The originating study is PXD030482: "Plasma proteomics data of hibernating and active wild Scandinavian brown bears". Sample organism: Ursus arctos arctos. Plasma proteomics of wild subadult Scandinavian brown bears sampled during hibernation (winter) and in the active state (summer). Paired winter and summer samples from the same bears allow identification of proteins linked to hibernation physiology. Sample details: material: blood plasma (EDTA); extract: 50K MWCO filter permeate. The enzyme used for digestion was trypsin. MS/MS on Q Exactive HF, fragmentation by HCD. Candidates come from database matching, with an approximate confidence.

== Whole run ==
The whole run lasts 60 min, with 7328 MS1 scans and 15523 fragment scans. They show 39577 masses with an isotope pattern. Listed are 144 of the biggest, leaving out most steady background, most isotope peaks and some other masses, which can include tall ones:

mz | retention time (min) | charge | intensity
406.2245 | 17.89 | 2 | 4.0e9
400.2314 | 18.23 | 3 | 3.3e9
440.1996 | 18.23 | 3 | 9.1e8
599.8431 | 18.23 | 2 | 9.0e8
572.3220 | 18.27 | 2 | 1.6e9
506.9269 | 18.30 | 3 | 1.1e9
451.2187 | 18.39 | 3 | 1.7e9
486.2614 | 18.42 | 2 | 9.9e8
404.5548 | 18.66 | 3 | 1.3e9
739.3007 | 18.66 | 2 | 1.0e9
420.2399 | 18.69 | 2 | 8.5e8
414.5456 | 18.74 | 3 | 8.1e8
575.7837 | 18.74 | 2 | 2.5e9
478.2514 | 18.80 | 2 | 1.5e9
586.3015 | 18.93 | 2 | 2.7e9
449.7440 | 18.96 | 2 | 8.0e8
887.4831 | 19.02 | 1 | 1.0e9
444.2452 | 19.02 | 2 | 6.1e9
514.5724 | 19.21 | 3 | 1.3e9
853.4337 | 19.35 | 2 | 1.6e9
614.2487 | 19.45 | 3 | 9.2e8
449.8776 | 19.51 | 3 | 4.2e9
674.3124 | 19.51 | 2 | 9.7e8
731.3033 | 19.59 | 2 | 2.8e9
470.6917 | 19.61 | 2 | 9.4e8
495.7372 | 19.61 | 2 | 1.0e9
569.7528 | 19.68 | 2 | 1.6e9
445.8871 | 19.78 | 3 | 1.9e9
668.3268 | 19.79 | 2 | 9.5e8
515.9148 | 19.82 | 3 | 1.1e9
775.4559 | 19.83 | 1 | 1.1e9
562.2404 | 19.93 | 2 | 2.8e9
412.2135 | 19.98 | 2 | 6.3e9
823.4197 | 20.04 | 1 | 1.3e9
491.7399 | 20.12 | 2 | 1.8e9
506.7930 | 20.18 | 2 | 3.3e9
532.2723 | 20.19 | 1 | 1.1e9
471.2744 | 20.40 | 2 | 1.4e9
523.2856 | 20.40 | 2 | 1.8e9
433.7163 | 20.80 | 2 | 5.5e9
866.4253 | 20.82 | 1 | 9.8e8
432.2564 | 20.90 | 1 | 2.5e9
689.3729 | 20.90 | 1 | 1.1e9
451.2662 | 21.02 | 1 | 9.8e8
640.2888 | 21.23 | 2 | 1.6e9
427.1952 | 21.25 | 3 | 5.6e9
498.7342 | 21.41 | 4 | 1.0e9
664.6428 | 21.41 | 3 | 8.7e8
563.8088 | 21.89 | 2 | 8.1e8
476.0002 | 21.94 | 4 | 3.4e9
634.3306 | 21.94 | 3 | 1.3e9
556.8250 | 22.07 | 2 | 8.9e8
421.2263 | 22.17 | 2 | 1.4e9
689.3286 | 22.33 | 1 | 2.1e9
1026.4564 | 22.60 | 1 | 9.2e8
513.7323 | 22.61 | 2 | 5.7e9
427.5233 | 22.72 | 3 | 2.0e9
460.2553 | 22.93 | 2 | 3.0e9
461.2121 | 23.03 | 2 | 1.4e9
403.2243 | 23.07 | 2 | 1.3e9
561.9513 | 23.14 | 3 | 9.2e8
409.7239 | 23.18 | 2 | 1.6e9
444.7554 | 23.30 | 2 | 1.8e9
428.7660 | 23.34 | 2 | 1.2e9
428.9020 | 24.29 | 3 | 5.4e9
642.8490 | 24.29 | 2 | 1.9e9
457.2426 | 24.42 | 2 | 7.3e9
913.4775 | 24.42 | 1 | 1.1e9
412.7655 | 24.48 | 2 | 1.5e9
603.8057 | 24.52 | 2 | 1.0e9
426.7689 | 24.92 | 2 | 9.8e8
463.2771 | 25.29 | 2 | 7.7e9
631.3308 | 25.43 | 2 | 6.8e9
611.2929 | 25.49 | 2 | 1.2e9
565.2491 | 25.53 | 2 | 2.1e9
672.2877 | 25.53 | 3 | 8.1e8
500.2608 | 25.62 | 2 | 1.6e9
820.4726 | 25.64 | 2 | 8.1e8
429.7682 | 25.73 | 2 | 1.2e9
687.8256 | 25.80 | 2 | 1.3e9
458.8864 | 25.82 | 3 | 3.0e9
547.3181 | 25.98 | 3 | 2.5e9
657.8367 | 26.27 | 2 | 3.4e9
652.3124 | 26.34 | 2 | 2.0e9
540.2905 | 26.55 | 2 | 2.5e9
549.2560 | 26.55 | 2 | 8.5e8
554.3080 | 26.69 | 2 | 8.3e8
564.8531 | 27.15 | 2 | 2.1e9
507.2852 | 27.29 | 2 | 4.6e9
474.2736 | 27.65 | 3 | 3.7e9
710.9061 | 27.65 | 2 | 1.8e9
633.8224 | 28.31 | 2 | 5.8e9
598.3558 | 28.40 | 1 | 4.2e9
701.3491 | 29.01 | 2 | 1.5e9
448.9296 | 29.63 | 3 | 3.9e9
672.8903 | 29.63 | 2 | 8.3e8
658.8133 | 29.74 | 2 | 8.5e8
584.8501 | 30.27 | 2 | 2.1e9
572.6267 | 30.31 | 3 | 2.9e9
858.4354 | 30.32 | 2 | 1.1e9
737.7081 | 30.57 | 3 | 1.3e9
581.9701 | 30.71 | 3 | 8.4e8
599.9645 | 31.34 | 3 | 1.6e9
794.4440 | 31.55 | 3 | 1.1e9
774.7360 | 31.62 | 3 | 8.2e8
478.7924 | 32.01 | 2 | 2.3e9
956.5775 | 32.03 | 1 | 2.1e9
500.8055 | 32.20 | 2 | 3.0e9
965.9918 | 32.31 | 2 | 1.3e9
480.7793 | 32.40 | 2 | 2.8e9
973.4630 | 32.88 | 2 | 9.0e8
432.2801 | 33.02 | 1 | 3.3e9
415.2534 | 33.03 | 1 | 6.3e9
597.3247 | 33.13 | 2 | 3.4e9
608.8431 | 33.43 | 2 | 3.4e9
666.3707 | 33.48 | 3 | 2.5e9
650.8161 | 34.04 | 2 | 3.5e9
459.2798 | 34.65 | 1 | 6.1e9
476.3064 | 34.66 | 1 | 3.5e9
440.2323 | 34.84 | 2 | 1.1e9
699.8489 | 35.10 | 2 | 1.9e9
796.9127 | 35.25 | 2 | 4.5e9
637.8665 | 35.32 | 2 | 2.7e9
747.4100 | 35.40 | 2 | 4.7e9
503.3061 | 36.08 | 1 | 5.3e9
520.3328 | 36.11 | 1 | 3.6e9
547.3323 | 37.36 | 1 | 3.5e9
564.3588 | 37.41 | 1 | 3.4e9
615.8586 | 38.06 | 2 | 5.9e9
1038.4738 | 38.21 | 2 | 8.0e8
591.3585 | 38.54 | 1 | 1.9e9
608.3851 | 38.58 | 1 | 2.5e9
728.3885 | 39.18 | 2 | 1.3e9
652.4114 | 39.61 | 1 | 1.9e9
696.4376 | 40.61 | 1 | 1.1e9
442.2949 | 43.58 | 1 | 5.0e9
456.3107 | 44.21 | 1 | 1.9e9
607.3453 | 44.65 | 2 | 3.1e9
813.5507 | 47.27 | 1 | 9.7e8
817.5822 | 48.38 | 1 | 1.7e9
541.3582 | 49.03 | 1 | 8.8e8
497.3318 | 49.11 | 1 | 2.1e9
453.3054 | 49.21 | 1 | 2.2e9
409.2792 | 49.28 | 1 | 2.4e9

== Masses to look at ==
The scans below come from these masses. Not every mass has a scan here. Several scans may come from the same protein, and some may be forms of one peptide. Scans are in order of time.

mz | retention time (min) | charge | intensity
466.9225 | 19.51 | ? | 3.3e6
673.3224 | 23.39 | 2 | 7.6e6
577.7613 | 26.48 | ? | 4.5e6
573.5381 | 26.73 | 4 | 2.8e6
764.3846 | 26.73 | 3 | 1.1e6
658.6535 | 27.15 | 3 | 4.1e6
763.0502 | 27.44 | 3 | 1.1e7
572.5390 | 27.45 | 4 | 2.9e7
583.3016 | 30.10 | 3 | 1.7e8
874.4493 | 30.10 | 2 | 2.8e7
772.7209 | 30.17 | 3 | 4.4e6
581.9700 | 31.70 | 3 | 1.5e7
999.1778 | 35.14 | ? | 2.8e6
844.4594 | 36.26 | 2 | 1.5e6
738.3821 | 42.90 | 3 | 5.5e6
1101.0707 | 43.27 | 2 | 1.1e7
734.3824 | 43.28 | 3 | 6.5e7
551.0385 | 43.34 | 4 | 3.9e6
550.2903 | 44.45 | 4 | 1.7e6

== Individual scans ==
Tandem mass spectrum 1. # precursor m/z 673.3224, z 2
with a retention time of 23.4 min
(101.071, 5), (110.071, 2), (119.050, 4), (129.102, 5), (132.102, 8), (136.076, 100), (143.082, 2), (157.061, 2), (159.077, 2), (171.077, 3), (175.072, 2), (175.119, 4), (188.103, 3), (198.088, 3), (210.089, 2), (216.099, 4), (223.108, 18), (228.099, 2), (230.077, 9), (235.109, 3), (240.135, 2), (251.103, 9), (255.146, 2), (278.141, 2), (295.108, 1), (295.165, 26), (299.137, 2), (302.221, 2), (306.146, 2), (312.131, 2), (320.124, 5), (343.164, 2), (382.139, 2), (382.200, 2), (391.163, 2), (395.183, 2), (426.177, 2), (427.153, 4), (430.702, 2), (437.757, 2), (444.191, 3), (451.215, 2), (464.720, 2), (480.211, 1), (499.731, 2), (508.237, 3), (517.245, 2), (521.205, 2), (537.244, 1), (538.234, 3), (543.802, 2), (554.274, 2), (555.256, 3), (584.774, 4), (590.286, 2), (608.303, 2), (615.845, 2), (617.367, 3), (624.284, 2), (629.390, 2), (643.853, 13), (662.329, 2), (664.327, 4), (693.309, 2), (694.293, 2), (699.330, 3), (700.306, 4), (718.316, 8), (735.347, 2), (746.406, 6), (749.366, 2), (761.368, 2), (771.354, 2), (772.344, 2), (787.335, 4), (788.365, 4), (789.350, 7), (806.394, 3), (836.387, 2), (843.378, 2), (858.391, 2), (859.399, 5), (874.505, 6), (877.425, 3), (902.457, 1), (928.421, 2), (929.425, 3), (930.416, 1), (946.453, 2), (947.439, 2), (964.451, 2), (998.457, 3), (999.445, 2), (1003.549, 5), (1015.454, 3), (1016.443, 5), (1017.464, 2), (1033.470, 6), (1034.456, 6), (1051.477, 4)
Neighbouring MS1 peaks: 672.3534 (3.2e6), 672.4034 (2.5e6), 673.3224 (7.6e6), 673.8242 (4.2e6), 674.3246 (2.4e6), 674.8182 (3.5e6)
Explained peaks: y1 +L 132.102 | y2 +Y 295.165 | y3 +S 382.200 | y8 902.457 | b2 +QS 216.099 | b4 +NN 444.191 | b6 +KY 735.347 | b7 +A 806.394 | b8 +A 877.425 | b9 +S 964.451 | b10 +S 1051.477 | y4-H2O 451.215 | b2-H2O 198.088 | b3-H2O 312.131 | b4-H2O 426.177 | b4-NH3 427.153 | b5-H2O 554.274 | b5-NH3 555.256 | b6-NH3 718.316 | b7-H2O 788.365 | b7-NH3 789.350 | b7-NH3++ 395.183 | b8-H2O 859.399 | b8-NH3++ 430.702 | b9-H2O 946.453 | b9-NH3 947.439 | b10-H2O 1033.470 | b10-NH3 1034.456 | b10-H2O++ 517.245 | a1 101.071 | a2 188.103 | precursor-H2O++ 664.327 | internal-AA 143.082 | internal-SS-H2O 157.061 | internal-AS 159.077 | internal-SS 175.072 | internal-SY-CO 223.108 | internal-YA 235.109 | internal-SY 251.103 | internal-YAA 306.146 | immonium Y 136.076
Sequences that fit:
1. QSNNKYAASSYL - near certain, 99%
Protein: Ig-like domain-containing protein (A0A452QAK1, Ursus americanus)

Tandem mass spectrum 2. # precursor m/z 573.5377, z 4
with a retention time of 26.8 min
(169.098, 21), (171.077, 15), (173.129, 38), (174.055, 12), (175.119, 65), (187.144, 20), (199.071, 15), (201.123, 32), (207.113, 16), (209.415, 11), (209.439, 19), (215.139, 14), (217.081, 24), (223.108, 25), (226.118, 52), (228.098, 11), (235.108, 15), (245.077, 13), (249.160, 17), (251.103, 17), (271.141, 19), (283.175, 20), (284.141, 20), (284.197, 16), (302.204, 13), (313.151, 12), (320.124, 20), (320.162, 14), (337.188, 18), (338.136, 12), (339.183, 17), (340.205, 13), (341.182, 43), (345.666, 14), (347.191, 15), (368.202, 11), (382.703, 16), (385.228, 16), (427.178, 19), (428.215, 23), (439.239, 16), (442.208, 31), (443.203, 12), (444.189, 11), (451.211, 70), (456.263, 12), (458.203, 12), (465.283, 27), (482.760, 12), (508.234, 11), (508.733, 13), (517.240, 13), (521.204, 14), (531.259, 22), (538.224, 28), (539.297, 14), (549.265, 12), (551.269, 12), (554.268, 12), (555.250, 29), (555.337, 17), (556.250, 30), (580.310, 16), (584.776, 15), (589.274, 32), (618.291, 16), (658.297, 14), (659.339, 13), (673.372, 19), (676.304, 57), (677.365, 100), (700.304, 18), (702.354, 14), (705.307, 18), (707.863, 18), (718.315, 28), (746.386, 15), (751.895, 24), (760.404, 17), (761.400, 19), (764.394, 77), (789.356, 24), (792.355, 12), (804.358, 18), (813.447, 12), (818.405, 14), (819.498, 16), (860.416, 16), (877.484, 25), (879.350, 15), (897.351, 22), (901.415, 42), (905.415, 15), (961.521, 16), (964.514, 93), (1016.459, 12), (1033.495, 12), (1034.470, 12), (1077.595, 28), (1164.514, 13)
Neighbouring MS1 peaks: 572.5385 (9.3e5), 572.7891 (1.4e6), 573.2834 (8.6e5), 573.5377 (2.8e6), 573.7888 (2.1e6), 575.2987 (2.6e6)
Explained peaks: y2 +W[Trp->Kynurenin]K 337.188 | y2++ 169.098 | y3 +K 465.283 | y4 +D 580.310 | y5 +P 677.365 | y5++ 339.183 | y6 +S 764.394 | y6++ 382.703 | y7 +L 877.484 | y7++ 439.239 | y8 +S 964.514 | y8++ 482.760 | y9 +L 1077.595 | y9++ 539.297 | y12++ +SSY 707.863 | b4 444.189 | y2-NH3 320.162 | y6-H2O 746.386 | b2-NH3 199.071 | b5-H2O 554.268 | b5-NH3 555.250 | b6-NH3 718.315 | b7-NH3 789.356 | b10-NH3 1034.470 | b10-H2O++ 517.240 | b17-NH3++ 905.415 | internal-SSY-H2O 320.124 | internal-SSY 338.136 | internal-PDK 341.182 | internal-SPDK 428.215 | internal-PDKW[Trp->Kynurenin] 531.259
Sequences that fit:
1. QSNNKYAASSYLSLSPDKW[Trp->Kynurenin]K - very likely, 90%
Protein: Ig-like domain-containing protein (A0A452QAK1, Ursus americanus)

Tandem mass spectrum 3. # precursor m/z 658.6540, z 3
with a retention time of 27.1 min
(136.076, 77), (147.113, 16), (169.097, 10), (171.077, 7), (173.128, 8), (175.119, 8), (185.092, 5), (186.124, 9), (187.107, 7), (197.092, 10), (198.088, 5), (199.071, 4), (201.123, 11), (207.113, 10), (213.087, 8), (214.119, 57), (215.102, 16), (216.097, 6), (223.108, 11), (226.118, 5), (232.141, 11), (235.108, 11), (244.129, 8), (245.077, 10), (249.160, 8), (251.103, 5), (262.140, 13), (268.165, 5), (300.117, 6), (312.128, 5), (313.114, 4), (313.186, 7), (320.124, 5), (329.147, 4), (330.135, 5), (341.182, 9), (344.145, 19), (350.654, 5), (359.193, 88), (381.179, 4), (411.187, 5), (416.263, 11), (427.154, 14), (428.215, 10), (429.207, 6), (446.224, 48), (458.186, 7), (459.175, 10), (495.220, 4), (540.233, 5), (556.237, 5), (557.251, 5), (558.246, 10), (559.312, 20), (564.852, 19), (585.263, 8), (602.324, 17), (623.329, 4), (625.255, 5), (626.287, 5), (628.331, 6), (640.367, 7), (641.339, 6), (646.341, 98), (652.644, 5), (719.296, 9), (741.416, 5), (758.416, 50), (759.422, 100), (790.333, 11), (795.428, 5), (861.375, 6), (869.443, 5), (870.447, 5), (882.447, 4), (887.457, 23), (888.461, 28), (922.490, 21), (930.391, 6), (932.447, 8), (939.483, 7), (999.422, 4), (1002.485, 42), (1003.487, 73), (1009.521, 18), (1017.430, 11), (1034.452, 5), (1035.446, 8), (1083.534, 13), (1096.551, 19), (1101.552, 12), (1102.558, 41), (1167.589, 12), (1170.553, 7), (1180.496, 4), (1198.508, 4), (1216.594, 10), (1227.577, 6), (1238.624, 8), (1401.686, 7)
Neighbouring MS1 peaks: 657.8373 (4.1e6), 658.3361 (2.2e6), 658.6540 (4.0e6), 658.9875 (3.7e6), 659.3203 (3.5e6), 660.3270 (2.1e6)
Explained peaks: y1 +K 147.113 | y2 +D 262.140 | y3 +P 359.193 | y4 +S 446.224 | y5 +L 559.312 | y6 +S 646.341 | y7 +L 759.422 | y8 +Y 922.490 | y9 +S 1009.521 | y10 +S 1096.551 | y11 +A 1167.589 | y12 +A 1238.624 | y13 +Y 1401.686 | b2 +QS 216.097 | y2-H2O 244.129 | y3-H2O 341.182 | y4-H2O 428.215 | y4-NH3++ 215.102 | y6-H2O 628.331 | y7-H2O 741.416 | b2-H2O 198.088 | b2-NH3 199.071 | b3-H2O 312.128 | b3-NH3 313.114 | b4-H2O 427.154 | b5-NH3 556.237 | b6-NH3 719.296 | b7-NH3 790.333 | b8-NH3 861.375 | b10-H2O 1034.452 | b10-NH3 1035.446 | b11-NH3 1198.508 | precursor-H2O+++ 652.644 | internal-LS-CO 173.128 | internal-SP 185.092 | internal-LS 201.123 | internal-YA-CO 207.113 | internal-PD 213.087 | internal-SY-CO 223.108 | internal-YA 235.108 | internal-SY 251.103 | internal-SPD 300.117 | immonium Y 136.076
Sequences that fit:
1. QSNN[Deamidated]KYAASSYLSLSPDK - likely, 70%
2. QSN[Deamidated]NKYAASSYLSLSPDK - long shot, 20%
Protein: Ig-like domain-containing protein (A0A452QAK1, Ursus americanus)

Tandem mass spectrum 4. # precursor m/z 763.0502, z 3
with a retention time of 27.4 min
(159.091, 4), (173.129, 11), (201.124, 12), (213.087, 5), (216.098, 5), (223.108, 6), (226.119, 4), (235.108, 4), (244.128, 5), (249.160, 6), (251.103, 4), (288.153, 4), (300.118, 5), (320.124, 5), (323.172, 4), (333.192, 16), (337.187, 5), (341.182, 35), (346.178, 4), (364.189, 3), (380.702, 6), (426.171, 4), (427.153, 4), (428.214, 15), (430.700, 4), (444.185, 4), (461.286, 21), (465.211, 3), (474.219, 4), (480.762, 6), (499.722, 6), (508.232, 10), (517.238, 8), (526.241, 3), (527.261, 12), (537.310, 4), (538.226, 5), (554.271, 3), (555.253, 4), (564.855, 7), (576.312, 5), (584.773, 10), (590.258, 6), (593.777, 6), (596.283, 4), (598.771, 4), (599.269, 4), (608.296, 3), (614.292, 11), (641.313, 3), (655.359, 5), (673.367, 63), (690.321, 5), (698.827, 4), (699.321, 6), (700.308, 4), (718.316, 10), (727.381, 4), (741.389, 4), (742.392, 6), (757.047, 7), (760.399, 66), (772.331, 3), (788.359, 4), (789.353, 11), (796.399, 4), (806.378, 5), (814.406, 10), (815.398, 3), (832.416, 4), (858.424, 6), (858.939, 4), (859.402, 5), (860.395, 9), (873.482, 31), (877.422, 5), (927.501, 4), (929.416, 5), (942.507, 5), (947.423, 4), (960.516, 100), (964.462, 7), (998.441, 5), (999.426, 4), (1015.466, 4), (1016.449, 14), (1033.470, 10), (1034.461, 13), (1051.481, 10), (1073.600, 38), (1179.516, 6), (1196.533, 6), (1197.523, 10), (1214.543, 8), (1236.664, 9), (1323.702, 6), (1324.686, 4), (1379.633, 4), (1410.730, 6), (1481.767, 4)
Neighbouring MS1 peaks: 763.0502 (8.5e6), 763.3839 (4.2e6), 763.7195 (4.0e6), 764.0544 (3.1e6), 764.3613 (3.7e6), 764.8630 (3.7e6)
Relative to scan 2, this peptide measures about 3.99 Da lighter. Recurring here: scan 2's b4. Moved by the same mass, divided by the ion's charge: scan 2's y2 to 333.192, y3 to 461.286, y4 to 576.312, y5 to 673.367, y5++ to 337.187.
Explained peaks: y2 +WK 333.192 | y3 +K 461.286 | y4 +D 576.312 | y5 +P 673.367 | y5++ 337.187 | y6 +S 760.399 | y6++ 380.702 | y7 +L 873.482 | y8 +S 960.516 | y8++ 480.762 | y9 +L 1073.600 | y9++ 537.310 | y10 +Y 1236.664 | y11 +S 1323.702 | y12 +S 1410.730 | y13 +A 1481.767 | y13++ 741.389 | b2 +QS 216.098 | b4 +NN 444.185 | b7 +KYA 806.378 | b8 +A 877.422 | b10 +SS 1051.481 | b10++ 526.241 | b11 +Y 1214.543 | y5-H2O 655.359 | y6-H2O 742.392 | y8-H2O 942.507 | b4-H2O 426.171 | b4-NH3 427.153 | b5-H2O 554.271 | b5-NH3 555.253 | b6-NH3 718.316 | b7-NH3 789.353 | b8-H2O 859.402 | b8-NH3 860.395 | b8-NH3++ 430.700 | b9-NH3 947.423 | b9-NH3++ 474.219 | b10-H2O 1033.470 | b10-NH3 1034.461 | b10-H2O++ 517.238 | b11-H2O 1196.533 | b11-NH3 1197.523 | b11-H2O++ 598.771 | b11-NH3++ 599.269 | b13-H2O++ 698.827 | b13-NH3++ 699.321 | precursor-H2O+++ 757.047 | internal-LS-CO 173.129 | internal-LS 201.124 | internal-PD 213.087 | internal-SY-CO 223.108 | internal-YA 235.108 | internal-DK 244.128 | internal-SY 251.103 | internal-SPD 300.118 | internal-PDK 341.182 | internal-SYL-H2O 346.178 | internal-SYL 364.189 | internal-SPDK 428.214 | internal-PDKW 527.261 | immonium W 159.091
Sequences that fit:
1. QSNNKYAASSYLSLSPDKWK - near certain, 99%
Protein: Ig-like domain-containing protein (A0A452QAK1, Ursus americanus)

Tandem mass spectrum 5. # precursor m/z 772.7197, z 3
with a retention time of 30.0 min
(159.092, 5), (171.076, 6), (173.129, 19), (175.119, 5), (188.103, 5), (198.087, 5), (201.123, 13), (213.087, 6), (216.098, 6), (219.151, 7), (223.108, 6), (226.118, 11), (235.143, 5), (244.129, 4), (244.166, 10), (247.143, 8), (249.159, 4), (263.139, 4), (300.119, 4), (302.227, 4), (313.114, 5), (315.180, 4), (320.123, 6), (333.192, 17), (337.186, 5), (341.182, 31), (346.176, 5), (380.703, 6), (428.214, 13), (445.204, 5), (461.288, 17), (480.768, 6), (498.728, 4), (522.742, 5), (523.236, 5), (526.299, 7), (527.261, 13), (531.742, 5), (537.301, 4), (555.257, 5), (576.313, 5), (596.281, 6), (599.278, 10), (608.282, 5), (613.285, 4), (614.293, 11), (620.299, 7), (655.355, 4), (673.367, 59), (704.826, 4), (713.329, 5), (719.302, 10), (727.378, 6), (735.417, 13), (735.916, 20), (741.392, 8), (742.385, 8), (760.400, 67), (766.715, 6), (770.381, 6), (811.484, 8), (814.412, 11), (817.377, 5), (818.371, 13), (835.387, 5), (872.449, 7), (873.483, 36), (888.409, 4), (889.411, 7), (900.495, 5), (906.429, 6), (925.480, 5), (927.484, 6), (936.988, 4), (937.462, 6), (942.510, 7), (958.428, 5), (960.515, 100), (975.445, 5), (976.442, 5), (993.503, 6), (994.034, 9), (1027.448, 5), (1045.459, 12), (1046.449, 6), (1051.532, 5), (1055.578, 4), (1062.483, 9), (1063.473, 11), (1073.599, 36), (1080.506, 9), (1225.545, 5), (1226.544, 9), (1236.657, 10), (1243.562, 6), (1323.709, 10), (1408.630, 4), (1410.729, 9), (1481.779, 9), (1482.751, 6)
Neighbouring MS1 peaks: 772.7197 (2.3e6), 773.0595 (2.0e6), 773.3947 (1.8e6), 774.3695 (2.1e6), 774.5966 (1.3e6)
Explained peaks: y2 +WK 333.192 | y3 +K 461.288 | y4 +D 576.313 | y5 +P 673.367 | y5++ 337.186 | y6 +S 760.400 | y6++ 380.703 | y7 +L 873.483 | y8 +S 960.515 | y8++ 480.768 | y9 +L 1073.599 | y9++ 537.301 | y10 +Y 1236.657 | y11 +S 1323.709 | y12 +S 1410.729 | y13 +A 1481.779 | y13++ 741.392 | y15++ +YV 872.449 | b2 +QS 216.098 | b7 835.387 | b8 +A 906.429 | b10 +SS 1080.506 | b11 +Y 1243.562 | y2-H2O 315.180 | y5-H2O 655.355 | y6-H2O 742.385 | y8-H2O 942.510 | y9-H2O 1055.578 | y16-H2O++ 927.484 | b2-H2O 198.087 | b3-NH3 313.114 | b5-H2O 555.257 | b6-NH3 719.302 | b7-H2O 817.377 | b7-NH3 818.371 | b8-H2O 888.409 | b8-NH3 889.411 | b8-NH3++ 445.204 | b9-H2O 975.445 | b9-NH3 976.442 | b10-H2O 1062.483 | b10-NH3 1063.473 | b10-H2O++ 531.742 | b11-H2O 1225.545 | b11-NH3 1226.544 | b11-H2O++ 613.285 | b13-H2O++ 713.329 | b14-NH3++ 770.381 | a2 188.103 | precursor-H2O+++ 766.715 | internal-LS-CO 173.129 | internal-LS 201.123 | internal-PD 213.087 | internal-YV-CO 235.143 | internal-N[Deamidated]K 244.129 | internal-YV 263.139 | internal-SPD 300.119 | internal-PDK 341.182 | internal-SPDK 428.214 | internal-PDKW 527.261 | immonium W 159.092
Sequences that fit:
1. QSNN[Deamidated]KYVASSYLSLSPDKWK - likely, 65%
2. QSN[Deamidated]NKYVASSYLSLSPDKWK - long shot, 30%
Localization is not certain.
Protein: a variant or close relative of Ig-like domain-containing protein (A0A452QAK1, Ursus americanus)

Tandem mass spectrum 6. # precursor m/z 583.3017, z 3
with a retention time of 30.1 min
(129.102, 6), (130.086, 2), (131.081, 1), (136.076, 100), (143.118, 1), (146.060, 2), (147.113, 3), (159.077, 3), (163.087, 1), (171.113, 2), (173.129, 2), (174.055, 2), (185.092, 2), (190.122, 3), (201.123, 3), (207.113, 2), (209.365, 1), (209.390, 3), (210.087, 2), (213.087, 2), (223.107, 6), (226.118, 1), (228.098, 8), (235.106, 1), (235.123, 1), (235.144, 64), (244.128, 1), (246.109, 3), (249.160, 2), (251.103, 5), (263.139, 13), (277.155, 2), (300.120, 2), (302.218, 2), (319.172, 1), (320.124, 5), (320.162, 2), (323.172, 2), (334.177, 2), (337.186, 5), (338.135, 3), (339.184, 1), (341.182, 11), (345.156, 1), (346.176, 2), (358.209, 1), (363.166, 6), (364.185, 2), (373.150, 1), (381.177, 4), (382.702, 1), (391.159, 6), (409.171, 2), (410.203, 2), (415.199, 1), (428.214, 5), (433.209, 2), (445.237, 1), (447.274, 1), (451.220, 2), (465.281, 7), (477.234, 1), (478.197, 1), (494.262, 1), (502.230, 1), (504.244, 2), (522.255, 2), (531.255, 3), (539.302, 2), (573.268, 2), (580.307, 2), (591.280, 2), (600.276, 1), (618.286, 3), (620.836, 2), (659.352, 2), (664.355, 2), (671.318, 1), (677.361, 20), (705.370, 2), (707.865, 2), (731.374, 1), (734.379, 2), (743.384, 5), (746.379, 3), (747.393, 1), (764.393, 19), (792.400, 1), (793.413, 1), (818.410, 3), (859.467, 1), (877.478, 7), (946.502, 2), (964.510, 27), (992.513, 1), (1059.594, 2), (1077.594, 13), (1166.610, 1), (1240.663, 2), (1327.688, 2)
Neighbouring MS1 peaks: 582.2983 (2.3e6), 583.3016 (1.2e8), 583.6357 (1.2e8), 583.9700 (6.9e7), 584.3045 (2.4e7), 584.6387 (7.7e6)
Explained peaks: y1 +K 147.113 | y2 +W[Trp->Kynurenin] 337.186 | y3 +K 465.281 | y4 +D 580.307 | y5 +P 677.361 | y5++ 339.184 | y6 +S 764.393 | y6++ 382.702 | y7 +L 877.478 | y8 +S 964.510 | y9 +L 1077.594 | y9++ 539.302 | y10 +Y 1240.663 | y10++ 620.836 | y11 +S 1327.688 | y11++ 664.355 | y12++ +S 707.865 | y13++ +A 743.384 | b2 +YV 263.139 | b3 +A 334.177 | y1-H2O 129.102 | y1-NH3 130.086 | y2-NH3 320.162 | y3-H2O 447.274 | y5-H2O 659.352 | y6-H2O 746.379 | y7-H2O 859.467 | y8-H2O 946.502 | y13-H2O++ 734.379 | a2 235.144 | internal-AS-CO 131.081 | internal-VA-CO 143.118 | internal-AS 159.077 | internal-VA 171.113 | internal-LS-CO 173.129 | internal-SP 185.092 | internal-LS 201.123 | internal-PD 213.087 | internal-SY-CO 223.107 | internal-ASS-H2O 228.098 | internal-DK 244.128 | internal-ASS 246.109 | internal-YL-CO 249.160 | internal-SY 251.103 | internal-YL 277.155 | internal-SPD 300.120 | internal-SSY-H2O 320.124 | internal-SSY 338.135 | internal-PDK 341.182 | internal-SYL-H2O 346.176 | internal-SYL 364.185 | internal-ASSY 409.171 | internal-SPDK 428.214 | internal-SSYL 451.220 | internal-PDKW[Trp->Kynurenin] 531.255 | immonium Y 136.076
Sequences that fit:
1. YVASSYLSLSPDKW[Trp->Kynurenin]K - very likely, 90%
Protein: a variant or close relative of Ig-like domain-containing protein (A0A452QAK1, Ursus americanus)

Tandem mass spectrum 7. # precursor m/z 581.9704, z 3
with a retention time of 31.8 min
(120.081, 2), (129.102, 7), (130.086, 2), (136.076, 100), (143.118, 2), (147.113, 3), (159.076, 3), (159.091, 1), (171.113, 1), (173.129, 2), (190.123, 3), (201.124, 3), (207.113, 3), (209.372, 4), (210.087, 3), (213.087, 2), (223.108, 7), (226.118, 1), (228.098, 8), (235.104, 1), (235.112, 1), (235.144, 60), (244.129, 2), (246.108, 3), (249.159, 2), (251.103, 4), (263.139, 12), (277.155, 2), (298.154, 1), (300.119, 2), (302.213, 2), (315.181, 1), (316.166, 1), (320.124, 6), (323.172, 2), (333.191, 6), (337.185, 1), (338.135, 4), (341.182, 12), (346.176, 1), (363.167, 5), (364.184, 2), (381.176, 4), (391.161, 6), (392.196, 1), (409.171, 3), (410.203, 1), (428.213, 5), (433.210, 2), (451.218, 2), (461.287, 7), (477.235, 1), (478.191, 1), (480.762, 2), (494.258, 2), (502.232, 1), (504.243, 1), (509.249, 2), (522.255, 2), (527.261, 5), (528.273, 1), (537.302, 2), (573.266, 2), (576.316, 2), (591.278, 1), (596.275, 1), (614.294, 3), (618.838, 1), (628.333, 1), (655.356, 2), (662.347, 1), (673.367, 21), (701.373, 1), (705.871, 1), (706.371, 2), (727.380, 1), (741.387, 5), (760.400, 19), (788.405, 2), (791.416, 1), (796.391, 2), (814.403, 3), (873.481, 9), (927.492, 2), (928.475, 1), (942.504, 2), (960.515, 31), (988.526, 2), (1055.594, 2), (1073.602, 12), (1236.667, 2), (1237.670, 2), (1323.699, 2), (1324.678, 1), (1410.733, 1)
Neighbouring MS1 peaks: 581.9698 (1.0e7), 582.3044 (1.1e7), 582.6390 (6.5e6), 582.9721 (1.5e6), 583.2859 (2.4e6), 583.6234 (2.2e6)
Relative to scan 6, this peptide measures about 3.99 Da lighter. Recurring here: that scan's b2 and y1. Shifted by that mass, divided by the ion's charge: scan 6's y2 to 333.191, y3 to 461.287, y4 to 576.316, y5 to 673.367, y5++ to 337.185.
Explained peaks: y1 +K 147.113 | y2 +W 333.191 | y3 +K 461.287 | y4 +D 576.316 | y5 +P 673.367 | y5++ 337.185 | y6 +S 760.400 | y7 +L 873.481 | y8 +S 960.515 | y8++ 480.762 | y9 +L 1073.602 | y9++ 537.302 | y10 +Y 1236.667 | y10++ 618.838 | y11 +S 1323.699 | y11++ 662.347 | y12 +S 1410.733 | y12++ 705.871 | y13++ +A 741.387 | b2 +YV 263.139 | b13++ 706.371 | y1-H2O 129.102 | y1-NH3 130.086 | y2-H2O 315.181 | y5-H2O 655.356 | y8-H2O 942.504 | y9-H2O 1055.594 | b3-H2O 316.166 | a2 235.144 | internal-VA-CO 143.118 | internal-AS 159.076 | internal-VA 171.113 | internal-LS-CO 173.129 | internal-LS 201.124 | internal-PD 213.087 | internal-SY-CO 223.108 | internal-ASS-H2O 228.098 | internal-DK 244.129 | internal-ASS 246.108 | internal-YL-CO 249.159 | internal-SY 251.103 | internal-YL 277.155 | internal-SPD 300.119 | internal-SSY-H2O 320.124 | internal-SSY 338.135 | internal-PDK 341.182 | internal-ASSY 409.171 | internal-SPDK 428.213 | internal-SSYL 451.218 | internal-PDKW 527.261 | immonium Y 136.076 | immonium W 159.091 | y10 iso1 1237.670
Sequences that fit:
1. YVASSYLSLSPDKWK - near certain, 99%
Protein: a variant or close relative of Ig-like domain-containing protein (A0A452QAK1, Ursus americanus)

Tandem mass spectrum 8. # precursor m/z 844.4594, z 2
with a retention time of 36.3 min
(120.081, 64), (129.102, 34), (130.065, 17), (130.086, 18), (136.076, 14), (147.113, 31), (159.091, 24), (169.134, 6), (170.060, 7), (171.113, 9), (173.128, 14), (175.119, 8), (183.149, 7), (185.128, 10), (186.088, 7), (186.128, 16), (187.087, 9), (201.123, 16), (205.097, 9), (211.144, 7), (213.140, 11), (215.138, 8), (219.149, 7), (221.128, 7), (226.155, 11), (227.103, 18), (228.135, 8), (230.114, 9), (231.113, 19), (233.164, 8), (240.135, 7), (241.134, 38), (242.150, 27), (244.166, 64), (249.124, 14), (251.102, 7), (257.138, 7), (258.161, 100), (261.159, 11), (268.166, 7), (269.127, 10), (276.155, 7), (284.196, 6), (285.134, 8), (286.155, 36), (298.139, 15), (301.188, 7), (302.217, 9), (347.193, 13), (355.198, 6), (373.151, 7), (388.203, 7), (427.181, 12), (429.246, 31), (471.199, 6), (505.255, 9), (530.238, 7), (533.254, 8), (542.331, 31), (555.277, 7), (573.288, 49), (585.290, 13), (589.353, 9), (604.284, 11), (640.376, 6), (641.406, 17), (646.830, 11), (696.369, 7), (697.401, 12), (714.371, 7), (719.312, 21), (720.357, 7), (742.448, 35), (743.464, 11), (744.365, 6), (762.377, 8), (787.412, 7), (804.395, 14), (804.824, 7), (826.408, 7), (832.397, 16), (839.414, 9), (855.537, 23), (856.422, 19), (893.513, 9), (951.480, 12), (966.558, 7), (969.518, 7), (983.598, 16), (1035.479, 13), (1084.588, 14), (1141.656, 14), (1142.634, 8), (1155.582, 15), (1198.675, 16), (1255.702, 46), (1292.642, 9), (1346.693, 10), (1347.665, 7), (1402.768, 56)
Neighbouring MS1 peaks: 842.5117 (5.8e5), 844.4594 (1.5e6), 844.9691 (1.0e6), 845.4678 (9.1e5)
Explained peaks: y1 +K 147.113 | y2 +P 244.166 | y4 +GQ 429.246 | y5 +L 542.331 | y6 +V 641.406 | y7 +T 742.448 | y8 +L 855.537 | y9 +Q 983.598 | y11 +GT 1141.656 | y12 +G 1198.675 | y13 +G 1255.702 | y14 +F 1402.768 | b2 +WV 286.155 | b6 604.284 | y1-H2O 129.102 | y1-NH3 130.086 | y2-H2O 226.155 | y3-NH3 355.198 | y9-NH3 966.558 | a2 258.161 | internal-LG 171.113 | internal-TV-CO 173.128 | internal-GQ 186.088 | internal-TV 201.123 | internal-FG 205.097 | internal-LT 215.138 | internal-TQ 230.114 | internal-QL 242.150 | immonium F 120.081 | immonium W 159.091
Sequences that fit:
1. WVFGGGTQLTVLGQPK - near certain, 99%
Protein: a variant or close relative of Ig-like domain-containing protein (A0A452QAK1, Ursus americanus)

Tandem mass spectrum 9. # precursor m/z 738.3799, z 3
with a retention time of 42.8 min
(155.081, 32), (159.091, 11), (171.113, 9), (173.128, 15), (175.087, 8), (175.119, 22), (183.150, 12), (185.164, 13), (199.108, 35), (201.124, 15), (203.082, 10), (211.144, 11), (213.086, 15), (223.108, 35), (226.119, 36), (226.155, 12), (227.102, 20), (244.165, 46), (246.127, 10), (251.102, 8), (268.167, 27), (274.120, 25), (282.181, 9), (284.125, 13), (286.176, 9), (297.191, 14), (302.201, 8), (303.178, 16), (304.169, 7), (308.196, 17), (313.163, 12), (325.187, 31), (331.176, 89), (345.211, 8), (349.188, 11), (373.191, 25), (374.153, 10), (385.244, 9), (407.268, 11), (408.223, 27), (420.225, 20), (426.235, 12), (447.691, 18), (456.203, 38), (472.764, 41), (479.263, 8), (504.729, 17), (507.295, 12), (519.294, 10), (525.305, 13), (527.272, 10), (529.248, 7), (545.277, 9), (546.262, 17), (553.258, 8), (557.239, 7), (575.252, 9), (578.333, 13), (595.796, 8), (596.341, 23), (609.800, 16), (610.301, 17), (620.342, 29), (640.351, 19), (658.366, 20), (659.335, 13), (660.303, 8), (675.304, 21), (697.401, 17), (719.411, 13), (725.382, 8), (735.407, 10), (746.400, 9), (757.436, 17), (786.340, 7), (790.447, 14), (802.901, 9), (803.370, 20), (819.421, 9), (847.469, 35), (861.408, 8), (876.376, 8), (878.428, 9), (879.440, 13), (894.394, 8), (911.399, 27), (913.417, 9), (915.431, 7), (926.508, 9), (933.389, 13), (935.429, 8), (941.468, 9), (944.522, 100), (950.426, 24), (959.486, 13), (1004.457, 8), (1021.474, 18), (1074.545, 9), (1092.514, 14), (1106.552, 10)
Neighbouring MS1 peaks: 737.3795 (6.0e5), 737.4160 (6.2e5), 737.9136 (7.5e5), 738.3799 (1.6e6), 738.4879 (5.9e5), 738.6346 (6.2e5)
Explained peaks: y2 +W[Oxidation]K 349.188 | y3 +A 420.225 | y4 +V 519.294 | y5 +T 620.342 | y6 +V 719.411 | y7 +A 790.447 | y8 +G 847.469 | y9 +P 944.522 | y9++ 472.764 | b3 +ATL 286.176 | b4 +V 385.244 | b5 +C[Carbamidomethyl] 545.277 | b6 +L 658.366 | b7 +V 757.436 | b9 +SD 959.486 | b10 +F 1106.552 | y2-H2O 331.176 | y9-H2O 926.508 | b2-H2O 155.081 | b3-H2O 268.167 | b6-H2O 640.351 | internal-PGA 226.119 | internal-PGAV 325.187 | internal-LVC[Carbamidomethyl] 373.191 | internal-PGAVT 426.235 | internal-PGAVTV 525.305 | immonium W 159.091
Sequences that fit:
1. ATLVC[Carbamidomethyl]LVSDFYPGAVTVAW[Oxidation]K - likely, 75%
Protein: Ig-like domain-containing protein (A0A452QAK1, Ursus americanus), if the peptide is right

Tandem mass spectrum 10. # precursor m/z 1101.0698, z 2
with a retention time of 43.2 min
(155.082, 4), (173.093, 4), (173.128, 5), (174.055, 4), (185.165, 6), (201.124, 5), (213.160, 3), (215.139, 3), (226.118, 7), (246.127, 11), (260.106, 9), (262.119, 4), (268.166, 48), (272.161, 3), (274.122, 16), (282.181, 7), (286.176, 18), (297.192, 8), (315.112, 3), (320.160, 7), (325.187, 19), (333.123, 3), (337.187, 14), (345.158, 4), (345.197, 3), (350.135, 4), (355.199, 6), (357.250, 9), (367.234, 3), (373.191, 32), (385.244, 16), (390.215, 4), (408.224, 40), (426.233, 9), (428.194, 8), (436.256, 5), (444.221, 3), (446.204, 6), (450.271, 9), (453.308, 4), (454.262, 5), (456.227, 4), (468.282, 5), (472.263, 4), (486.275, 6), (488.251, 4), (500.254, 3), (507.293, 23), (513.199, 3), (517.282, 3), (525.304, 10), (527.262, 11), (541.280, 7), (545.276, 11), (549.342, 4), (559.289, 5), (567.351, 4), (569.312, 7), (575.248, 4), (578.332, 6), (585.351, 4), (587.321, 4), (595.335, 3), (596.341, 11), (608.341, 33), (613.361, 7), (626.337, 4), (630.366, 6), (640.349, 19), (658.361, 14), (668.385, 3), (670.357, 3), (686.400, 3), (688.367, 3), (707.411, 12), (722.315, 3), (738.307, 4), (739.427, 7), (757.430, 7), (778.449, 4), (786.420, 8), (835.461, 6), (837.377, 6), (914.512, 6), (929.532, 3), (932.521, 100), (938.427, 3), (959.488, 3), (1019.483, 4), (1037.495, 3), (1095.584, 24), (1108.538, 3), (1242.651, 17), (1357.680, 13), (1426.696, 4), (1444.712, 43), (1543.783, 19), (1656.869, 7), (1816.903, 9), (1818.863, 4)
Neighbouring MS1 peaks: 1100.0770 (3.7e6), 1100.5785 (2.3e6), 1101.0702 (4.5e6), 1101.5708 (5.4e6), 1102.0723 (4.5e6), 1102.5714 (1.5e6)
Explained peaks: y2 +W[Trp->Kynurenin]K 337.187 | y3 +A 408.224 | y4 +V 507.293 | y5 +T 608.341 | y6 +V 707.411 | y7 +A 778.449 | y8 +G 835.461 | y9 +P 932.521 | y10 +Y 1095.584 | y11 +F 1242.651 | y12 +D 1357.680 | y13 +S 1444.712 | y14 +V 1543.783 | y15 +L 1656.869 | y16 +C[Carbamidomethyl] 1816.903 | b2 +AT 173.093 | b3 +L 286.176 | b4 +V 385.244 | b5 +C[Carbamidomethyl] 545.276 | b6 +L 658.361 | b7 +V 757.430 | b9 +SD 959.488 | y2-NH3 320.160 | y3-H2O 390.215 | y9-H2O 914.512 | y13-H2O 1426.696 | b2-H2O 155.082 | b3-H2O 268.166 | b4-H2O 367.234 | b5-H2O 527.262 | b6-H2O 640.349 | a4 357.250 | a5 517.282 | a6 630.366 | internal-VT-CO 173.128 | internal-LV-CO 185.165 | internal-VT 201.124 | internal-LV 213.160 | internal-TL 215.139 | internal-PGA 226.118 | internal-C[Carbamidomethyl]L-CO 246.127 | internal-VC[Carbamidomethyl] 260.106 | internal-AW[Trp->Kynurenin] 262.119 | internal-AVT 272.161 | internal-C[Carbamidomethyl]L 274.122 | internal-PGAV 325.187 | internal-SDF 350.135 | internal-LVC[Carbamidomethyl] 373.191 | internal-PGAVT 426.233 | internal-VC[Carbamidomethyl]LV 472.263 | internal-LVC[Carbamidomethyl]L 486.275 | internal-SDFY 513.199 | internal-PGAVTV 525.304
Sequences that fit:
1. ATLVC[Carbamidomethyl]LVSDFYPGAVTVAW[Trp->Kynurenin]K - very likely, 90%
Protein: Ig-like domain-containing protein (A0A452QAK1, Ursus americanus)

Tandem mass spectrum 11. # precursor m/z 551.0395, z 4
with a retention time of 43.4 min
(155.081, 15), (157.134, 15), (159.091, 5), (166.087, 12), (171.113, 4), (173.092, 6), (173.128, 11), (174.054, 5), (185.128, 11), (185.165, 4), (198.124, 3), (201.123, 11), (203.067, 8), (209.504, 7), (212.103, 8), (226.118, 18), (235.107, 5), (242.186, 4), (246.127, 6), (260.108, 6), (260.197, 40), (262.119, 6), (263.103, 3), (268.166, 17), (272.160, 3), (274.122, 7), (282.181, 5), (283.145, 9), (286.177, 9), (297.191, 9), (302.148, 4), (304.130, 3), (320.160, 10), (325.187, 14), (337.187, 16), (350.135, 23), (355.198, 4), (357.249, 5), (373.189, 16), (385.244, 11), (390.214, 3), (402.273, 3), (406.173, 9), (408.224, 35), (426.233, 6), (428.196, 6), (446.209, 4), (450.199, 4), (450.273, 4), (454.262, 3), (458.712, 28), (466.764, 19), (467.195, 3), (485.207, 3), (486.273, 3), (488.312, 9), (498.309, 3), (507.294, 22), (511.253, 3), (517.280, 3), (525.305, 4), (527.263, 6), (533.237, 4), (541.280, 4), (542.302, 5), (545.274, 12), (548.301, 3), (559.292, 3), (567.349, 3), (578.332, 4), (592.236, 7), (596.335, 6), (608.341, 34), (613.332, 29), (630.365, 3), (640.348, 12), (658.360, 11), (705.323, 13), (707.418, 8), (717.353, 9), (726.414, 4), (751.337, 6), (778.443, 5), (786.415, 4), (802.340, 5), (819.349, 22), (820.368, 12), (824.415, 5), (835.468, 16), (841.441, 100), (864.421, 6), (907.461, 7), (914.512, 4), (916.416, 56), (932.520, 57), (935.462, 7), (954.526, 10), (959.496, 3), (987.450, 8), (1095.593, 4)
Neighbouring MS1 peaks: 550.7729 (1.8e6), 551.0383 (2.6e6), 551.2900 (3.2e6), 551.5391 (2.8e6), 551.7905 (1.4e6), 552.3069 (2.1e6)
The same neutral mass as scan 10, at another charge and at about the same time. The peaks in common include that scan's y2, y3, y4, y5, y7, y8, y9 and y10.
Explained peaks: y2 +W[Trp->Kynurenin]K 337.187 | y3 +A 408.224 | y4 +V 507.294 | y5 +T 608.341 | y7 +AV 778.443 | y8 +G 835.468 | y9 +P 932.520 | y9++ 466.764 | y10 +Y 1095.593 | y10++ 548.301 | b2 +AT 173.092 | b3 +L 286.177 | b4 +V 385.244 | b5 +C[Carbamidomethyl] 545.274 | b6 +L 658.360 | b9 +VSD 959.496 | y2-NH3 320.160 | y3-H2O 390.214 | y9-H2O 914.512 | b2-H2O 155.081 | b3-H2O 268.166 | b5-H2O 527.263 | b6-H2O 640.348 | a4 357.249 | a5 517.280 | a6 630.365 | internal-PGA 226.118 | internal-AVT 272.160 | internal-PGAV 325.187 | internal-SDF 350.135 | internal-LVC[Carbamidomethyl] 373.189 | internal-PGAVT 426.233 | internal-LVC[Carbamidomethyl]L 486.273 | internal-PGAVTV 525.305 | immonium W 159.091
Sequences that fit:
1. ATLVC[Carbamidomethyl]LVSDFYPGAVTVAW[Trp->Kynurenin]K - very likely, 90%
Protein: Ig-like domain-containing protein (A0A452QAK1, Ursus americanus)

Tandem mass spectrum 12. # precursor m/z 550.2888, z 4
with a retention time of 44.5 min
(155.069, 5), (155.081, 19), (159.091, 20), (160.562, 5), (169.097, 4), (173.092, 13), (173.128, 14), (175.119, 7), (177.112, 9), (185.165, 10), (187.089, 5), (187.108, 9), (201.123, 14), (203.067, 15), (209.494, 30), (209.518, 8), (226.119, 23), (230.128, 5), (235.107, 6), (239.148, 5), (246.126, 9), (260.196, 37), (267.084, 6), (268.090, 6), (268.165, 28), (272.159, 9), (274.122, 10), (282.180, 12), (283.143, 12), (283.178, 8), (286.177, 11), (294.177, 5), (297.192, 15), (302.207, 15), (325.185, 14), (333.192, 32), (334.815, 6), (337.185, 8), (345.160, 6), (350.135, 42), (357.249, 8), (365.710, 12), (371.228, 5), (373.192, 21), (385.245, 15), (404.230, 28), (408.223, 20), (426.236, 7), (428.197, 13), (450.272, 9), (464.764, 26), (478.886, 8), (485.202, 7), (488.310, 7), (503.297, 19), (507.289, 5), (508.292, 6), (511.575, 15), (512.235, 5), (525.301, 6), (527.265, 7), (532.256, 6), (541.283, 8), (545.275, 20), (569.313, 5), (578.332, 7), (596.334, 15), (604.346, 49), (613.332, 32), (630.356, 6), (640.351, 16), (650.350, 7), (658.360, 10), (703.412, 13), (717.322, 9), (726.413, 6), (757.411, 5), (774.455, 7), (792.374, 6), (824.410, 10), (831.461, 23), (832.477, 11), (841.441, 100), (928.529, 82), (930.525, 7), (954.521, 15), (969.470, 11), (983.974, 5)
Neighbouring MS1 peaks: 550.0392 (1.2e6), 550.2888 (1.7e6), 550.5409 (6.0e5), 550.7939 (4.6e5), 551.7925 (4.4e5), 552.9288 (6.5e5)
Explained peaks: y2 +WK 333.192 | y3 +A 404.230 | y4 +V 503.297 | y5 +T 604.346 | y6 +V 703.412 | y7 +A 774.455 | y9 +PG 928.529 | y9++ 464.764 | b2 +AT 173.092 | b3 +L 286.177 | b4 +V 385.245 | b5 +C[Carbamidomethyl] 545.275 | b6 +L 658.360 | b2-H2O 155.081 | b3-H2O 268.165 | b5-H2O 527.265 | b6-H2O 640.351 | a4 357.249 | internal-PGA 226.119 | internal-AVT 272.159 | internal-PGAV 325.185 | internal-SDF 350.135 | internal-AVTV 371.228 | internal-LVC[Carbamidomethyl] 373.192 | internal-PGAVT 426.236 | internal-PGAVTV 525.301 | immonium W 159.091
Sequences that fit:
1. ATLVC[Carbamidomethyl]LVSDFYPGAVTVAWK selected as M+1 - near certain, 99%
Protein: Ig-like domain-containing protein (A0A452QAK1, Ursus americanus)

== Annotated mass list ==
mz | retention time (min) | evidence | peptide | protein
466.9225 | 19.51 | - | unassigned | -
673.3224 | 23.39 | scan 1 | QSNNKYAASSYL | Ig-like domain-containing protein (A0A452QAK1)
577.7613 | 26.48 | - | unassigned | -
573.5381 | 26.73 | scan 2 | QSNNKYAASSYLSLSPDKW[Trp->Kynurenin]K | Ig-like domain-containing protein (A0A452QAK1)
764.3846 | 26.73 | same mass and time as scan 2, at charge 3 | QSNNKYAASSYLSLSPDKW[Trp->Kynurenin]K | Ig-like domain-containing protein (A0A452QAK1)
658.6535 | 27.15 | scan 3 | QSNN[Deamidated]KYAASSYLSLSPDK (uncertain) | Ig-like domain-containing protein (A0A452QAK1)
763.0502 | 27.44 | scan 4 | QSNNKYAASSYLSLSPDKWK | Ig-like domain-containing protein (A0A452QAK1)
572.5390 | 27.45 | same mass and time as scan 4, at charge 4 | QSNNKYAASSYLSLSPDKWK | Ig-like domain-containing protein (A0A452QAK1)
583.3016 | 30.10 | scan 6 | YVASSYLSLSPDKW[Trp->Kynurenin]K | a variant or close relative of Ig-like domain-containing protein (A0A452QAK1)
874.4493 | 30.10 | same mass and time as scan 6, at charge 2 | YVASSYLSLSPDKW[Trp->Kynurenin]K | a variant or close relative of Ig-like domain-containing protein (A0A452QAK1)
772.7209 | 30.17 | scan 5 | QSNN[Deamidated]KYVASSYLSLSPDKWK (site uncertain) | a variant or close relative of Ig-like domain-containing protein (A0A452QAK1)
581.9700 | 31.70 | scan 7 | YVASSYLSLSPDKWK | a variant or close relative of Ig-like domain-containing protein (A0A452QAK1)
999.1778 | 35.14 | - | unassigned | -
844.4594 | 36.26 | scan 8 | WVFGGGTQLTVLGQPK | a variant or close relative of Ig-like domain-containing protein (A0A452QAK1)
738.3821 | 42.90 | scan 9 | ATLVC[Carbamidomethyl]LVSDFYPGAVTVAW[Oxidation]K (uncertain) | Ig-like domain-containing protein (A0A452QAK1), if the peptide is right
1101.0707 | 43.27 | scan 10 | ATLVC[Carbamidomethyl]LVSDFYPGAVTVAW[Trp->Kynurenin]K | Ig-like domain-containing protein (A0A452QAK1)
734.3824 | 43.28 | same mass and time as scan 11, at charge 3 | ATLVC[Carbamidomethyl]LVSDFYPGAVTVAW[Trp->Kynurenin]K | Ig-like domain-containing protein (A0A452QAK1)
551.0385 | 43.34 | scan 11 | ATLVC[Carbamidomethyl]LVSDFYPGAVTVAW[Trp->Kynurenin]K | Ig-like domain-containing protein (A0A452QAK1)
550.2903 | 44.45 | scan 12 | ATLVC[Carbamidomethyl]LVSDFYPGAVTVAWK selected as M+1 | Ig-like domain-containing protein (A0A452QAK1)

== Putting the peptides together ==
- Scans 1, 2, 3, 4, 5, 6, 7, 8, 10, 11 and 12: 7 peptides of Ig-like domain-containing protein (A0A452QAK1, Ursus americanus) or of its close relatives. Scan 9 may belong here too.